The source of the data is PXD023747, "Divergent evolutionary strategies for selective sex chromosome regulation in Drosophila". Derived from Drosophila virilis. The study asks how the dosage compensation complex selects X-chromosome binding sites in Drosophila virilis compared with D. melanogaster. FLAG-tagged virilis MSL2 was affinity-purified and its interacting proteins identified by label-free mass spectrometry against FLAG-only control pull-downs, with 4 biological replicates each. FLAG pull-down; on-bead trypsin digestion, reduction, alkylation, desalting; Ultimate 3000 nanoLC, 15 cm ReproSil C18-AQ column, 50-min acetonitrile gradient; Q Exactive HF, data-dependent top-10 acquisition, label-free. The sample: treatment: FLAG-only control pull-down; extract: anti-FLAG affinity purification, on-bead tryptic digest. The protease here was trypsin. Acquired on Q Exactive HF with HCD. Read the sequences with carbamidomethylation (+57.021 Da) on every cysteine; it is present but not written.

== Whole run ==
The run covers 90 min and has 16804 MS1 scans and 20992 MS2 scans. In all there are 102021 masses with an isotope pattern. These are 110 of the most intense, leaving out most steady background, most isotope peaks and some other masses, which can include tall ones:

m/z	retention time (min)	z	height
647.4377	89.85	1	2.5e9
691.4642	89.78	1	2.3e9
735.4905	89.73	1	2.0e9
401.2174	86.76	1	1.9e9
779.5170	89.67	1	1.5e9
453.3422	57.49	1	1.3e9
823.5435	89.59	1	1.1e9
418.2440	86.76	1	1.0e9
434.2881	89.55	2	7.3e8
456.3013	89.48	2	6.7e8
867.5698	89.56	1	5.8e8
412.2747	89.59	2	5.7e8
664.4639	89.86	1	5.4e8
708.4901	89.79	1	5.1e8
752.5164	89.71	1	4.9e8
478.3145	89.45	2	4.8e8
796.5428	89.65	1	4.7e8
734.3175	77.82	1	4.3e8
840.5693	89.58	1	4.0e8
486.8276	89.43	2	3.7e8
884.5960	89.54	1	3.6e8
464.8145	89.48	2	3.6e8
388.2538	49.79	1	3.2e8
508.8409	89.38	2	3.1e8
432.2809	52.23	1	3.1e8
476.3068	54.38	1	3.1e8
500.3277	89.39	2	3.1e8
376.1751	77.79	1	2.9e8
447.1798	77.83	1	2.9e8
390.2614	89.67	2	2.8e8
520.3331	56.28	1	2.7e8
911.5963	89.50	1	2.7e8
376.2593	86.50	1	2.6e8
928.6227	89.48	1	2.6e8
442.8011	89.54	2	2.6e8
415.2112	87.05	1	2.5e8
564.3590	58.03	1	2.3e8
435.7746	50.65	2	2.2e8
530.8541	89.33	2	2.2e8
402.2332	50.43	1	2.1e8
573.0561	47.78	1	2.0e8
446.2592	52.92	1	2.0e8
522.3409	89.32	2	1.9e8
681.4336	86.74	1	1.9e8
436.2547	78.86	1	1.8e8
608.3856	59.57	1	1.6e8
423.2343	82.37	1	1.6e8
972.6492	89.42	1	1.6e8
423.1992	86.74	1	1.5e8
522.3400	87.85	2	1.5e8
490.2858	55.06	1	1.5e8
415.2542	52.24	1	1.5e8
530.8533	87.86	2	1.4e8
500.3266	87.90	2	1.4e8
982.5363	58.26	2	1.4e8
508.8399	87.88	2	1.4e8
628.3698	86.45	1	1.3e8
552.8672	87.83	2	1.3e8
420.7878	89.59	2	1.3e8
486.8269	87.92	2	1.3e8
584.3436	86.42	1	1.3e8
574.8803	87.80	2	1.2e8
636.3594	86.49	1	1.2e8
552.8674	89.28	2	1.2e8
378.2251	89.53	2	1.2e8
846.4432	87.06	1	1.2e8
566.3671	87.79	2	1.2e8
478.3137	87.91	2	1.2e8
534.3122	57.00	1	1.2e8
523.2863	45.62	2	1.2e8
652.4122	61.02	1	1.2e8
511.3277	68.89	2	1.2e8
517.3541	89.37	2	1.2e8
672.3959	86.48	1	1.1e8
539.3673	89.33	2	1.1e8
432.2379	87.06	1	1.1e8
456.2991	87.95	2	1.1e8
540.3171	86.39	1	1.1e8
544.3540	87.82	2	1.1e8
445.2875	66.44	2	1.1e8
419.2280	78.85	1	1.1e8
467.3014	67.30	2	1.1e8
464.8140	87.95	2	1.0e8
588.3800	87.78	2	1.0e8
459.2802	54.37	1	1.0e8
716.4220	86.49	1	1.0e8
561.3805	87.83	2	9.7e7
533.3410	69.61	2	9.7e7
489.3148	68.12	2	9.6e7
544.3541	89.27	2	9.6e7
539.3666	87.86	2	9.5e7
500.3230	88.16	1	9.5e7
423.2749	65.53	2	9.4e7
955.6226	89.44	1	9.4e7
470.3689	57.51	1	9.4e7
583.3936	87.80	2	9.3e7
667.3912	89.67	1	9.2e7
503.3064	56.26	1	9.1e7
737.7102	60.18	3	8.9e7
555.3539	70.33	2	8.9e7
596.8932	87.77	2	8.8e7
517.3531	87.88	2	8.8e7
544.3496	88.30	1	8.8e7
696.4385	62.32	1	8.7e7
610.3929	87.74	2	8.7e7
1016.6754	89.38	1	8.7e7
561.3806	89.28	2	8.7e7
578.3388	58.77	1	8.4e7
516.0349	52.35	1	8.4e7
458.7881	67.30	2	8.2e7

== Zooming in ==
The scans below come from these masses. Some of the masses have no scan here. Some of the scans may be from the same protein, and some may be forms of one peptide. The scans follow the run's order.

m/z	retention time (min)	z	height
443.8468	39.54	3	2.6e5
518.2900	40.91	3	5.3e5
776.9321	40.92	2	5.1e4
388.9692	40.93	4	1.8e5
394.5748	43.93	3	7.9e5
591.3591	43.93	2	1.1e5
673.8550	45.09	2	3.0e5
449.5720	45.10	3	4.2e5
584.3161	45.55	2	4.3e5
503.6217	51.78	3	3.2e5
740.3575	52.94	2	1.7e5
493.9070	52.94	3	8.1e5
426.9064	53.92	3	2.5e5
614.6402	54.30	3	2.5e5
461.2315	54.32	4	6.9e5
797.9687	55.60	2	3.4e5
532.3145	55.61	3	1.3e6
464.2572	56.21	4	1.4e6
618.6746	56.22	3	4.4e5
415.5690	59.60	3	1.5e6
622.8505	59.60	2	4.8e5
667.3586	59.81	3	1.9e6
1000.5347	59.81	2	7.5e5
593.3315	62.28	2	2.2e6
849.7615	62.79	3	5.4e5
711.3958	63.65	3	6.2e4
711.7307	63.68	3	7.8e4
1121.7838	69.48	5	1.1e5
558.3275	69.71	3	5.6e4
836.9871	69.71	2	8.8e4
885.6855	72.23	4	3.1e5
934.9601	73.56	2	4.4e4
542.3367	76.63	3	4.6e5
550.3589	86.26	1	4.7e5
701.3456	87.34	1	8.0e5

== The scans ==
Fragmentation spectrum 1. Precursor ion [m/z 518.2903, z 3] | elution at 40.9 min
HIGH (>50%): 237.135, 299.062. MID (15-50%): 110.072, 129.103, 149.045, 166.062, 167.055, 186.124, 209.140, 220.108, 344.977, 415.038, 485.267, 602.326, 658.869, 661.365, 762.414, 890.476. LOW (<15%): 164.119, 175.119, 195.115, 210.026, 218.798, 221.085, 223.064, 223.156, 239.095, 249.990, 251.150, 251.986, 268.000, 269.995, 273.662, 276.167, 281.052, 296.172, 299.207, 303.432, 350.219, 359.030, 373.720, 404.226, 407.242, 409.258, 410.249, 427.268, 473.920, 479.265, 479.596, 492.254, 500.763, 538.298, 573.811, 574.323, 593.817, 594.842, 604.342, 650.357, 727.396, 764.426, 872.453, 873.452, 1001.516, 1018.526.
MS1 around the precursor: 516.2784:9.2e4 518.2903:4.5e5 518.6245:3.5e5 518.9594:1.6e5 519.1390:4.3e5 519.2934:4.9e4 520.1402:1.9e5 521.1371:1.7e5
Hits: {"VHLGKQQTGSIQTR": "secure"}
Assigned peaks: imm. H 110.072, y1 175.119, GK internal 186.124, a2 209.140, HL-CO internal 223.156, b2 237.135, HL internal 251.150, y2 276.167, LGK internal 299.207, b3 350.219, y3 404.226, b4 407.242, LGKQ internal 427.268, y13+++ 485.267, y9-H2O++ 500.763, y10++ 573.811, y11-NH3++ 593.817, y11++ 602.326, y5 604.342, y12-NH3++ 650.357, y12++ 658.869, y6 661.365, y13++ 727.396, y7 762.414, y8-H2O 872.453, y8-NH3 873.452, y8 890.476, y9 1018.526

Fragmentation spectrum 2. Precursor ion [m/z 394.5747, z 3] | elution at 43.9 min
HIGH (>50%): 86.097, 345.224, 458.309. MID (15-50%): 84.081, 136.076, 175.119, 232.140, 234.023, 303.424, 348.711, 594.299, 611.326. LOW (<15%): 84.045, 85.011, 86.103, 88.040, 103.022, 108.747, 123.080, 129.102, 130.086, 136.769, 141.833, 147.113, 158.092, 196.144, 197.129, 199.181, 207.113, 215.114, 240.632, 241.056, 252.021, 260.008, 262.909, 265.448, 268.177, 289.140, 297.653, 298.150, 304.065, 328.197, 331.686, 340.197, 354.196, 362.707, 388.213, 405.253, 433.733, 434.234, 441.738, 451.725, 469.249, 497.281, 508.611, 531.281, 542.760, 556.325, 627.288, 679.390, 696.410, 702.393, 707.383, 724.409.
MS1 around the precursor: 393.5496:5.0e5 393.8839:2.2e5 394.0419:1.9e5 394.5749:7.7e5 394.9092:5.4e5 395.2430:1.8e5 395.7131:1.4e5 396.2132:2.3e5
Hits: {"KRPDNIIIGR": "secure"}
Assigned peaks: imm. K-NH3 84.081, imm. L/I 86.097, imm. D 88.040, y1-NH3 158.092, y1 175.119, y2-NH3 215.114, y2 232.140, b4-NH3++ 240.632, b2-NH3 268.177, b5-NH3++ 297.653, y3-NH3 328.197, y3 345.224, b6-NH3++ 354.196, b6++ 362.707, y4 458.309, b4 497.281, b5-NH3 594.299, b5 611.326, a6 696.410, b6-NH3 707.383, b6 724.409

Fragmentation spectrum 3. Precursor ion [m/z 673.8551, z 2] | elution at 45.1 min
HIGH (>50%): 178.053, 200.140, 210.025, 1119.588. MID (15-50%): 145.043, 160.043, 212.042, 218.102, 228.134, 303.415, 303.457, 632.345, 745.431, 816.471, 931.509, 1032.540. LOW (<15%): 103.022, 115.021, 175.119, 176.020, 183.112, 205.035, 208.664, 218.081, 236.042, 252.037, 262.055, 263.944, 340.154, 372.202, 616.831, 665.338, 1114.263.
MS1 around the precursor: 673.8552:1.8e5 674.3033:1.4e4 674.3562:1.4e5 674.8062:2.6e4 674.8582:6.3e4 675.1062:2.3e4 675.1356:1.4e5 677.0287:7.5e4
Hits: {"NLSTDALGNTKGR": "secure"}
Assigned peaks: y1 175.119, a2 200.140, b2 228.134, y12++ 616.831, y6 632.345, prec-NH3++ 665.338, y7 745.431, y8 816.471, y9 931.509, y10 1032.540, y11 1119.588

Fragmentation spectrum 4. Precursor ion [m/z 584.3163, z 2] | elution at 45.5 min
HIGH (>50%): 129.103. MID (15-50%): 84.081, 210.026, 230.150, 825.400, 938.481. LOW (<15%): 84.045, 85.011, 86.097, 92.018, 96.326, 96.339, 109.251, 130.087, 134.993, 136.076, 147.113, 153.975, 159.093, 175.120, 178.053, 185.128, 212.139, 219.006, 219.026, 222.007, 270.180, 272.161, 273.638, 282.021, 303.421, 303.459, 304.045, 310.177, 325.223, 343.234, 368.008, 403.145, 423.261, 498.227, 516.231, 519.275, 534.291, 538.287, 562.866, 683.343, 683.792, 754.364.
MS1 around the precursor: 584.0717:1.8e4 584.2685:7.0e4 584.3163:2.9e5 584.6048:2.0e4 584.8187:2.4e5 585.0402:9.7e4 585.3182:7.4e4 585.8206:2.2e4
Hits: {"TKIASEDLYK": "secure"}
Assigned peaks: imm. E-H2O 84.045, imm. K-NH3 84.081, imm. L/I 86.097, y1-H2O 129.103, y1-NH3 130.087, imm. Y 136.076, y1 147.113, b2-H2O 212.139, b2 230.150, IAS internal 272.161, y2 310.177, b3-H2O 325.223, b3 343.234, ASED internal 403.145, y3 423.261, y4 538.287, y6 754.364, y7 825.400, y8 938.481

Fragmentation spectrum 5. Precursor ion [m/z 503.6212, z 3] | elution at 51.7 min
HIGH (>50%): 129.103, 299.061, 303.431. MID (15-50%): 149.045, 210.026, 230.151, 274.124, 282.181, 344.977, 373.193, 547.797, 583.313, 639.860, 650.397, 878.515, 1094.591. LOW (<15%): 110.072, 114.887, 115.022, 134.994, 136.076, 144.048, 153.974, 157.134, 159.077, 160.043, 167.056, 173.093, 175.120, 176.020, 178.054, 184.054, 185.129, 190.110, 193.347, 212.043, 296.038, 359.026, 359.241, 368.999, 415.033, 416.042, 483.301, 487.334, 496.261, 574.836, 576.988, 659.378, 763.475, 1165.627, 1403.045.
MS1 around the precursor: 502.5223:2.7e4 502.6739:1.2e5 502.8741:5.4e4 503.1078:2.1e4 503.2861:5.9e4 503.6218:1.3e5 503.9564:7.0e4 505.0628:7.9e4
Hits: {"TKIASEDLYKLAR as its M+1 isotope": "secure"}
Assigned peaks: imm. Y 136.076, y1 175.120, b2 230.151, y3 359.241, b7++ 373.193, b5-H2O 483.301, y4 487.334, y9++ 547.797, y10++ 583.313, y11++ 639.860, y5 650.397, y6 763.475, y7 878.515, y9 1094.591, y10 1165.627

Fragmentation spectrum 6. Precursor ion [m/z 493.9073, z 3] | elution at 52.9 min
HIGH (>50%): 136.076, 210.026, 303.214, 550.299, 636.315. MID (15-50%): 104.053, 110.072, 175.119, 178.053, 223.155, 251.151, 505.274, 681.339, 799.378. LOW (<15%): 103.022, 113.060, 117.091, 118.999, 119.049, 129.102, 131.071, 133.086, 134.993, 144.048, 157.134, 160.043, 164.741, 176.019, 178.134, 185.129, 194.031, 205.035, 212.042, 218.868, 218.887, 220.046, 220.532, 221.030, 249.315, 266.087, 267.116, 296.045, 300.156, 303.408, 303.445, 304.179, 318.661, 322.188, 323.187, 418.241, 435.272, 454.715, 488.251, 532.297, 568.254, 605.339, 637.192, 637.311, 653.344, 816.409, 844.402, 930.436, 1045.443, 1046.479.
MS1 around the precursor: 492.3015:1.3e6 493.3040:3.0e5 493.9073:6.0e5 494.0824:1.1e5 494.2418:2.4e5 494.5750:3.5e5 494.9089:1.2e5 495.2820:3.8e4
Hits: {"HLALDMYMSDKR": "secure"}
Assigned peaks: imm. M 104.053, imm. H 110.072, imm. Y 136.076, LA-CO internal 157.134, y1 175.119, LA internal 185.129, a2 223.155, b2 251.151, ALD internal 300.156, y2 303.214, b3-H2O 304.179, y5++ 318.661, b3 322.188, y3 418.241, b4 435.272, y4-NH3 488.251, y4 505.274, b5 550.299, y5 636.315, a6 653.344, b6 681.339, y6 799.378, a7 816.409, b7 844.402, y8 1045.443

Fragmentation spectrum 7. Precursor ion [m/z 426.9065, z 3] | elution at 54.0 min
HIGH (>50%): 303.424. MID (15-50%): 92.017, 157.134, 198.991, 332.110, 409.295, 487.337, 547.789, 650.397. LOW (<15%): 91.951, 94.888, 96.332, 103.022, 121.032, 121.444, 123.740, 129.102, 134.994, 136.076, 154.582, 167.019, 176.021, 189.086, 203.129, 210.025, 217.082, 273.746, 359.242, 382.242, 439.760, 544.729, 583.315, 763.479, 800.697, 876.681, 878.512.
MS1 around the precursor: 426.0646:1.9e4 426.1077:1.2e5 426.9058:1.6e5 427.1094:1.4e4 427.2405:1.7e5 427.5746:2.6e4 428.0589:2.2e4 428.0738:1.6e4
Hits: {"IASEDLYKLAR": "secure"}
Assigned peaks: imm. Y 136.076, a2 157.134, SED internal 332.110, y3 359.242, y6++ 382.242, y7++ 439.760, y4 487.337, y9++ 547.789, y10++ 583.315, y5 650.397, y6 763.479, y7 878.512

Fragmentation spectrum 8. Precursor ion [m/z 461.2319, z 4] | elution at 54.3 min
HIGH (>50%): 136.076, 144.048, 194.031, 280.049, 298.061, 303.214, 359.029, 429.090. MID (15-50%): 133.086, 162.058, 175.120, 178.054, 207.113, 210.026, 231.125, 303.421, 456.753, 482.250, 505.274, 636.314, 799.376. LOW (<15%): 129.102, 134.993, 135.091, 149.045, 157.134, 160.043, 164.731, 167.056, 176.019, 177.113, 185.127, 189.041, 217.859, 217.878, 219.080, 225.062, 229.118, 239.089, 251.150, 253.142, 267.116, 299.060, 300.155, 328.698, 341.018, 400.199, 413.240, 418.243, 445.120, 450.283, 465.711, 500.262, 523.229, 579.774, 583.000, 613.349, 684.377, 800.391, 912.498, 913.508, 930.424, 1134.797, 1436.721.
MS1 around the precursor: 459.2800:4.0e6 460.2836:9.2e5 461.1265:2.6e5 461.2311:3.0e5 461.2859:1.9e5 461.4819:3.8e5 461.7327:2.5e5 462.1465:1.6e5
Relative to scan 6, the neutral mass is about 362.20 Da heavier. The peaks in common include that scan's y1, y2, y3, y4, y5 and y6. Moved by the same mass: that scan's b2 to 613.349 (b5 here), b3 to 684.377 (b6 here), b5 to 912.498 (b8 here).
Hits: {"SFKHLALDMYMSDKR": "secure"}
Assigned peaks: imm. Y 136.076, y1 175.120, a2 207.113, y4++ 253.142, ALD internal 300.155, y2 303.214, y6++ 400.199, LALD internal 413.240, y3 418.243, KHLA internal 450.283, b8++ 456.753, y7++ 465.711, b4-H2O 482.250, b4 500.262, y4 505.274, y8++ 523.229, y9++ 579.774, b5 613.349, y5 636.314, b6 684.377, y6 799.376, b8 912.498, y7 930.424

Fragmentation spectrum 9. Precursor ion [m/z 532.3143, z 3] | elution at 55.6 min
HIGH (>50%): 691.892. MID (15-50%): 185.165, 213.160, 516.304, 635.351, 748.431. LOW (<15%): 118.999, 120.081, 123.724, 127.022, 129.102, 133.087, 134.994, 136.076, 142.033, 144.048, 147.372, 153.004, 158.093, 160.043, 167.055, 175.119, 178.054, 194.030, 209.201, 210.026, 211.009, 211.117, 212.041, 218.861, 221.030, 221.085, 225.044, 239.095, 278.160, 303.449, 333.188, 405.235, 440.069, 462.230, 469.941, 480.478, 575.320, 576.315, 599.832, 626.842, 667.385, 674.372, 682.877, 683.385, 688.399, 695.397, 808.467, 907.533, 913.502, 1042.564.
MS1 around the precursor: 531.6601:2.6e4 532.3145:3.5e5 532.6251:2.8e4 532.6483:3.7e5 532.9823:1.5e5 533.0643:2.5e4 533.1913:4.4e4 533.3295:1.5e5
Hits: {"VLLAREPQLIESAR": "secure"}
Assigned peaks: y1-NH3 158.093, y1 175.119, a2 185.165, b2 213.160, y3 333.188, y4 462.230, y5 575.320, y10++ 599.832, y11-NH3++ 626.842, y11++ 635.351, y12-NH3++ 683.385, y6 688.399, y12++ 691.892, y13++ 748.431, b8 907.533, y8 913.502, y9 1042.564

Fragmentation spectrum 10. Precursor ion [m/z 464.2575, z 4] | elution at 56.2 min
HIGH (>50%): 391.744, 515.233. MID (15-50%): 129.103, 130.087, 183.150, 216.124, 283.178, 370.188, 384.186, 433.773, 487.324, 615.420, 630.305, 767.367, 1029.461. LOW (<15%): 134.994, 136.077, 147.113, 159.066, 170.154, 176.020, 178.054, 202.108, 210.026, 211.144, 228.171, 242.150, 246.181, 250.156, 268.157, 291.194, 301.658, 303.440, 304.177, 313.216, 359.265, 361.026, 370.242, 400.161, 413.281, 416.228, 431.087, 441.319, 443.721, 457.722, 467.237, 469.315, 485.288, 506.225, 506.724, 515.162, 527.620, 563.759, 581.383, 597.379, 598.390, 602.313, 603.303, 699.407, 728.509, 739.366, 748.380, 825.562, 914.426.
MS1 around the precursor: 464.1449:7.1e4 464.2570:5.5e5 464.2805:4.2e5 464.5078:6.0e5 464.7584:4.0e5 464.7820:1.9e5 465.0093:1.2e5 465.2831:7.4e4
Hits: {"FRYYHFDPIKGAIVK": "secure"}
Assigned peaks: y1-H2O 129.103, y1-NH3 130.087, imm. Y 136.077, y1 147.113, PI-CO internal 183.150, PI internal 211.144, y2-H2O 228.171, GAI internal 242.150, y2 246.181, b2 304.177, y3 359.265, IKGA internal 370.242, b5++ 384.186, HFD internal 400.161, y8++ 413.281, b6++ 457.722, b3 467.237, y5 487.324, b7-H2O++ 506.225, b7-NH3++ 506.724, b7++ 515.233, b8++ 563.759, y6-NH3 598.390, a4 602.313, y6 615.420, b4 630.305, y7 728.509, b12-H2O++ 739.366, b12++ 748.380, b5 767.367, y8 825.562, b6 914.426, b7 1029.461

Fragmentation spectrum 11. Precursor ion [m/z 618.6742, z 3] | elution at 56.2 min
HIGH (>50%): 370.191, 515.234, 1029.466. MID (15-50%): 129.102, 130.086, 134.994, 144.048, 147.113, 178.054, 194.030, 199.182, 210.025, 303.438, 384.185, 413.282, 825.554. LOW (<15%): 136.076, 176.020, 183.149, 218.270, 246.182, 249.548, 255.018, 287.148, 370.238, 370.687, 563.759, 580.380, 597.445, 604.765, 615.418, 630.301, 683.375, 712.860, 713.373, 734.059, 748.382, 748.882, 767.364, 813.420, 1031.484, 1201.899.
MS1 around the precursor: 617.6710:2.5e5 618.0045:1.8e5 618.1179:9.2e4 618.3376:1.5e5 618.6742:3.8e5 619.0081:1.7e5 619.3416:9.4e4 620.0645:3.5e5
The same neutral mass as scan 10, in a different charge state and at about the same time. Recurring here: scan 10's b7++, b8++, b12++, y1, y2, y6, y8 and y8++.
Hits: {"FRYYHFDPIKGAIVK": "secure"}
Assigned peaks: y1-H2O 129.102, y1-NH3 130.086, imm. Y 136.076, y1 147.113, y2 246.182, b2-NH3 287.148, b5++ 384.185, y8++ 413.282, b7++ 515.234, b8++ 563.759, PIKGAI internal 580.380, y6 615.418, b4 630.301, b11++ 712.860, b12++ 748.382, b12++ 13C 748.882, b5 767.364, y8 825.554, b7 1029.466

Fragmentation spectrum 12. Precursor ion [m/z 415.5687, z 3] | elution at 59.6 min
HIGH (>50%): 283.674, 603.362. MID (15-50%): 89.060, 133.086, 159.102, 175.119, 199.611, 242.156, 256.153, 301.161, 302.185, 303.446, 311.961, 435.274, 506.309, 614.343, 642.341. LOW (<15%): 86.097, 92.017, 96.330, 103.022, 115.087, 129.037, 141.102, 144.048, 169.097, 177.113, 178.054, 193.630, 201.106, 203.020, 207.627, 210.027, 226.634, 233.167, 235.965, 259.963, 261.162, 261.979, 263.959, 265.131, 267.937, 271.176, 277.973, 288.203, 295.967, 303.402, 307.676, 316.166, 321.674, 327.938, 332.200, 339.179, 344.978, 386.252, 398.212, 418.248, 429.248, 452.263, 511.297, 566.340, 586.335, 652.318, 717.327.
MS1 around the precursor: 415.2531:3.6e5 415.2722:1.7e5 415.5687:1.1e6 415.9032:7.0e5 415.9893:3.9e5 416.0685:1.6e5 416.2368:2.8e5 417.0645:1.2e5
Hits: {"SGRLPMPAFLR": "secure"}
Assigned peaks: imm. L/I 86.097, PA-CO internal 141.102, PA internal 169.097, y1 175.119, b4++ 207.627, FL-CO internal 233.167, b5++ 256.153, FL internal 261.162, y2-NH3 271.176, y2 288.203, b3 301.161, y5++ 302.185, PAF internal 316.166, b6++ 321.674, AFL internal 332.200, y3-NH3 418.248, PAFL internal 429.248, y3 435.274, y4 506.309, b5 511.297, y5-NH3 586.335, y5 603.362, a6 614.343, b6 642.341

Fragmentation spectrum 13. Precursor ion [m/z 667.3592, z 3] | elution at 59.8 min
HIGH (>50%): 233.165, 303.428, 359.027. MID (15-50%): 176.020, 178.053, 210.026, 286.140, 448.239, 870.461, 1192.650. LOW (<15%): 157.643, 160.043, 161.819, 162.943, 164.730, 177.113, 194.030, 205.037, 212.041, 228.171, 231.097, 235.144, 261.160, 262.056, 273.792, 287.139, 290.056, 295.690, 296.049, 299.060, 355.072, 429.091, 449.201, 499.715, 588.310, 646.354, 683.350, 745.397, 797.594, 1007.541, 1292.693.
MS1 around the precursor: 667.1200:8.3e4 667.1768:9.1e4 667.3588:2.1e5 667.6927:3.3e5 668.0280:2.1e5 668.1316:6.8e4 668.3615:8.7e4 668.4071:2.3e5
Hits: {"FLDGLYVSEKTTVVKTEA": "uncertain"}
Assigned peaks: a2 233.165, b2 261.160, LDG internal 286.140, y4 448.239, DGLY internal 449.201, y11-NH3++ 588.310, y12++ 646.354, y16++ 870.461, y11 1192.650

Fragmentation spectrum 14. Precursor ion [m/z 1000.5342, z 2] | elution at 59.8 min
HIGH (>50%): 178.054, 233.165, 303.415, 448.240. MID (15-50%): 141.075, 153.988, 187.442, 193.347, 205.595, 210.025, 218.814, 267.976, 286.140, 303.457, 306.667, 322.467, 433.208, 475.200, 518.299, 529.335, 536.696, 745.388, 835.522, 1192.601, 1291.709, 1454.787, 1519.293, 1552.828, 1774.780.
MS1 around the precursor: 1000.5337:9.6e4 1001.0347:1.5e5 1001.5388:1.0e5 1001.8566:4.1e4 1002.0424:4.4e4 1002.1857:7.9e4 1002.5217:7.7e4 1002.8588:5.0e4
Hits: {"FLDGLYVSEKTTVVKTEA": "uncertain"}
Assigned peaks: a2 233.165, LDG internal 286.140, b4 433.208, y4 448.240, y12 1291.709, b14 1552.828

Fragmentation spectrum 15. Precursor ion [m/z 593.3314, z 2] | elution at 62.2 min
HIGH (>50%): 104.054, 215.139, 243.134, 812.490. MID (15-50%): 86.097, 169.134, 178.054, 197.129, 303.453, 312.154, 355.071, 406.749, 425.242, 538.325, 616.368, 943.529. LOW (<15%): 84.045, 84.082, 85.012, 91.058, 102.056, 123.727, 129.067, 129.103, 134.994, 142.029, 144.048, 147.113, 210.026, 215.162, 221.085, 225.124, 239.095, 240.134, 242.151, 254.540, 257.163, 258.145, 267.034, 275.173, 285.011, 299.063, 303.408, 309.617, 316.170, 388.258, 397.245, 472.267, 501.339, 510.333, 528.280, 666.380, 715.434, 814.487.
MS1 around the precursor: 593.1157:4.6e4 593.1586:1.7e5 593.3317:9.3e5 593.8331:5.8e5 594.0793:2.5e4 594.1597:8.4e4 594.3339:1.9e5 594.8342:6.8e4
Hits: {"EIMPVDILQK": "secure"}
Assigned peaks: imm. E-H2O 84.045, imm. K-NH3 84.082, imm. L/I 86.097, a1 102.056, imm. M 104.054, y1-H2O 129.103, y1 147.113, PV-CO internal 169.134, PV internal 197.129, a2 215.139, b2-H2O 225.124, LQ internal 242.151, b2 243.134, y2-H2O 257.163, y2-NH3 258.145, y2 275.173, PVD internal 312.154, y3 388.258, y7++ 406.749, PVDI internal 425.242, y8++ 472.267, y4 501.339, PVDIL internal 538.325, y5 616.368, PVDILQ internal 666.380, y6 715.434, y7 812.490, y8 943.529

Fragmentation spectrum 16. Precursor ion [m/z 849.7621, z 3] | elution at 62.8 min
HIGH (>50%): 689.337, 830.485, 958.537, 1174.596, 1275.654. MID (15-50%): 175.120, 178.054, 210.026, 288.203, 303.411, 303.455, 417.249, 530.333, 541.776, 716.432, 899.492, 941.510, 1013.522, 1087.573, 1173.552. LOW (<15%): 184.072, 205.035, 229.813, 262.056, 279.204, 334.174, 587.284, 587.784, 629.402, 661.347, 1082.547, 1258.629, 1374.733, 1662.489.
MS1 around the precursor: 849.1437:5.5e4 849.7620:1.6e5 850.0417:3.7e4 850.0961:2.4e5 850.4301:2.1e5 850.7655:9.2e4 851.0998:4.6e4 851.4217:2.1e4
Hits: {"AVYAHFPINCVTSEQNSVIEIR": "secure"}
Assigned peaks: y1 175.120, y2 288.203, b3 334.174, y3 417.249, y4 530.333, b10++ 587.284, b10++ 13C 587.784, y5 629.402, a6 661.347, b6 689.337, y6 716.432, y7 830.485, b8 899.492, y8-NH3 941.510, y8 958.537, b9 1013.522, y9 1087.573, b10 1173.552, y10 1174.596, y11-NH3 1258.629, y11 1275.654, y12 1374.733

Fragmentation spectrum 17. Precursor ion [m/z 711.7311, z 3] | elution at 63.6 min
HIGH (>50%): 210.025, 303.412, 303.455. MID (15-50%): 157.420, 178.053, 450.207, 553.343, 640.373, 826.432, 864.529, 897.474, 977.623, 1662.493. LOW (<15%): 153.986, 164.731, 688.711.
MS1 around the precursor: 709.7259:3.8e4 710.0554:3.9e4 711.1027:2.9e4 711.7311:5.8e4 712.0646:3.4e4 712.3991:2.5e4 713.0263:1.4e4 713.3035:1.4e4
Hits: {"LLARPLEAIEEAGESPALPR as its M+1 isotope": "probable"}
Assigned peaks: y5 553.343, y6 640.373, y8 826.432, b8 864.529, y9 897.474, b9 977.623

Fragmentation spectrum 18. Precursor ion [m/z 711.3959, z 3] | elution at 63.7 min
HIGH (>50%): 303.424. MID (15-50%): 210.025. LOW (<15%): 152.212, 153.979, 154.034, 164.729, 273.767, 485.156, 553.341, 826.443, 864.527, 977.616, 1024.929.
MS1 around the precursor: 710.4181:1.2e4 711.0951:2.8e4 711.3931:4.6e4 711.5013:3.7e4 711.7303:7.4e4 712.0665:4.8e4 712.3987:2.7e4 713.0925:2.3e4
Hits: {"LLARPLEAIEEAGESPALPR": "uncertain"}
Assigned peaks: y5 553.341, y8 826.443, b8 864.527, b9 977.616

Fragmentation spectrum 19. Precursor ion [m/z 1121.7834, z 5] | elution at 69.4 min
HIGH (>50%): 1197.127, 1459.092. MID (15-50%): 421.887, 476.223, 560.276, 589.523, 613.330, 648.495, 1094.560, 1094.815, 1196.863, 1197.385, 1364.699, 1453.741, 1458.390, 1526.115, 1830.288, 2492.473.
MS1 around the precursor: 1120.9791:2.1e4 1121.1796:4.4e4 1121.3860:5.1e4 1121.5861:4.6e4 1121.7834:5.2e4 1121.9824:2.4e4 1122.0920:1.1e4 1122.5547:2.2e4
Hits: no reliable match

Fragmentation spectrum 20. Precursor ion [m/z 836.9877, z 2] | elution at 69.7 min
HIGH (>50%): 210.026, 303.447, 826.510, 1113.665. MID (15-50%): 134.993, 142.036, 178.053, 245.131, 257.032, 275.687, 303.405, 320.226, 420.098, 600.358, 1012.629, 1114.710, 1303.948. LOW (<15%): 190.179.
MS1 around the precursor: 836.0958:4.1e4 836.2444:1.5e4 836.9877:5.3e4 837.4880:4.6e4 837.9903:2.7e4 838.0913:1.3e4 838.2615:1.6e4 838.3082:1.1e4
Hits: {"IMTTITSVLLPTLNR": "probable"}
Assigned peaks: b2 245.131, y5 600.358, y7 826.510, y9 1012.629, y10 1113.665

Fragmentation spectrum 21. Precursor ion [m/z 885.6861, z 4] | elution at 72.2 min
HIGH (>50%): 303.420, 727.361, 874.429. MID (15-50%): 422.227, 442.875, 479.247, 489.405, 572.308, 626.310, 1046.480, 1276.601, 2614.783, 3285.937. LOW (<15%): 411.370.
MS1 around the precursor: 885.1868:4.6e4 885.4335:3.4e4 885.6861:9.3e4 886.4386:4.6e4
Hits: {"KNDITPFDDPSSLEFLTMKNDAALFTFGSTSK as its M+2 isotope": "uncertain", "KNDITPFDDPSSLEFLTMKN[+0.9840]DAALFTFGSTSK as its M+1 isotope": "outside chance"}
Either deamidation, or the instrument picked a heavier isotope.
Assigned peaks (top candidate): y4 422.227, y5 479.247, b5 572.308, y6 626.310, y7 727.361, y8 874.429, b9 1046.480

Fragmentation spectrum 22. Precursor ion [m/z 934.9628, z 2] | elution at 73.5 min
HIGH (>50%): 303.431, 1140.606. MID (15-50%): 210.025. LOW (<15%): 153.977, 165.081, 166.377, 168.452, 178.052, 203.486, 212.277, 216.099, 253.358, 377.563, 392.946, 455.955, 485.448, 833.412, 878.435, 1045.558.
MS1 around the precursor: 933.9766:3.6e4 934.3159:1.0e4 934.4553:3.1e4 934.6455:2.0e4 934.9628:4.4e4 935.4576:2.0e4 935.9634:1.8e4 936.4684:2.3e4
Hits: {"QSFSFMPPIPLDDFAR as its M+1 isotope": "uncertain"}
Assigned peaks: b2 216.099, y7 833.412, y10 1140.606

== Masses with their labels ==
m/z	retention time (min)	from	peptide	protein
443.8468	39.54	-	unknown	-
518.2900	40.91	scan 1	VHLGKQQTGSIQTR	Ribosome production factor 2 homolog (B4M0W7)
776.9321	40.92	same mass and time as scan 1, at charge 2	VHLGKQQTGSIQTR	Ribosome production factor 2 homolog (B4M0W7)
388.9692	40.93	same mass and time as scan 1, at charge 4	VHLGKQQTGSIQTR	Ribosome production factor 2 homolog (B4M0W7)
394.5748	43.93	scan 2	KRPDNIIIGR	Ribosome production factor 2 homolog (B4M0W7)
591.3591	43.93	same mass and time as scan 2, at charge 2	KRPDNIIIGR	Ribosome production factor 2 homolog (B4M0W7)
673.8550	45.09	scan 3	NLSTDALGNTKGR	Ribosome production factor 2 homolog (B4M0W7)
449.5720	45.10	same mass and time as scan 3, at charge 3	NLSTDALGNTKGR	Ribosome production factor 2 homolog (B4M0W7)
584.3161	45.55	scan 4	TKIASEDLYK	Ribosome production factor 2 homolog (B4M0W7)
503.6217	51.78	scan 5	TKIASEDLYKLAR as its M+1 isotope	Ribosome production factor 2 homolog (B4M0W7)
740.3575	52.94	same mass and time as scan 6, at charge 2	HLALDMYMSDKR	Large ribosomal subunit protein uL6 (B4LV40)
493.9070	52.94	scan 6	HLALDMYMSDKR	Large ribosomal subunit protein uL6 (B4LV40)
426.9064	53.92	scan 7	IASEDLYKLAR	Ribosome production factor 2 homolog (B4M0W7)
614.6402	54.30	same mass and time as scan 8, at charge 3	SFKHLALDMYMSDKR	Large ribosomal subunit protein uL6 (B4LV40)
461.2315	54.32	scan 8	SFKHLALDMYMSDKR	Large ribosomal subunit protein uL6 (B4LV40)
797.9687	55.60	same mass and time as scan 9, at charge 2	VLLAREPQLIESAR	Ribosome production factor 2 homolog (B4M0W7)
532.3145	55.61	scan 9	VLLAREPQLIESAR	Ribosome production factor 2 homolog (B4M0W7)
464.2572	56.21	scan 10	FRYYHFDPIKGAIVK	Serine/arginine repetitive matrix protein 2 (B4LBE3)
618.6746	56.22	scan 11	FRYYHFDPIKGAIVK	Serine/arginine repetitive matrix protein 2 (B4LBE3)
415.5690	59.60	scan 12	SGRLPMPAFLR	Serine/arginine repetitive matrix protein 2 (B4LBE3)
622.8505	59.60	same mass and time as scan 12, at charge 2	SGRLPMPAFLR	Serine/arginine repetitive matrix protein 2 (B4LBE3)
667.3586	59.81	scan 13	FLDGLYVSEKTTVVKTEA (uncertain)	Large ribosomal subunit protein uL6 (B4LV40), if the peptide is right
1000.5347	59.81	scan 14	FLDGLYVSEKTTVVKTEA (uncertain)	Large ribosomal subunit protein uL6 (B4LV40), if the peptide is right
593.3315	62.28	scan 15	EIMPVDILQK	Serine/arginine repetitive matrix protein 2 (B4LBE3)
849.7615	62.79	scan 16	AVYAHFPINCVTSEQNSVIEIR	Large ribosomal subunit protein uL6 (B4LV40)
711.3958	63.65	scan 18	LLARPLEAIEEAGESPALPR (uncertain)	ELYS-like domain-containing protein (B4MAQ3), if the peptide is right
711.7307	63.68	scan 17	LLARPLEAIEEAGESPALPR as its M+1 isotope	ELYS-like domain-containing protein (B4MAQ3)
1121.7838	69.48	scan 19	unknown	-
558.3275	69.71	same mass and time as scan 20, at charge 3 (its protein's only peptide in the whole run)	IMTTITSVLLPTLNR	Uncharacterized protein (B4LPJ7) (rests on one peptide)
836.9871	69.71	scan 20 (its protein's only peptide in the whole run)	IMTTITSVLLPTLNR	Uncharacterized protein (B4LPJ7) (rests on one peptide)
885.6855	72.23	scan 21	KNDITPFDDPSSLEFLTMKNDAALFTFGSTSK as its M+2 isotope (only a guess)	Ribosome production factor 2 homolog (B4M0W7), if the peptide is right
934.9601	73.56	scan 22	QSFSFMPPIPLDDFAR as its M+1 isotope (uncertain)	ELYS-like domain-containing protein (B4MAQ3), if the peptide is right
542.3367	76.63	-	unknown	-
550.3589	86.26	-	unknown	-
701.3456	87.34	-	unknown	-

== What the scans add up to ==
- Scans 1, 2, 3, 4, 5, 7 and 9: 7 peptides of Ribosome production factor 2 homolog (Dvir\GJ22542, B4M0W7). These scans cover residues 17-30, 97-106, 228-240 and 253-279 of its 314 residues. Scan 21 may belong here too.
- Scans 6, 8 and 16: 3 peptides of Large ribosomal subunit protein uL6 (Dvir\GJ13905, B4LV40). These scans cover residues 37-51 and 92-113 of its 190 residues. Scans 13 and 14 may belong here too.
- Scans 10, 11, 12 and 15: 3 peptides of Serine/arginine repetitive matrix protein 2 (Dvir\GJ13409, B4LBE3). These scans cover residues 1640-1654, 1682-1692 and 1834-1843 of its 1893 residues.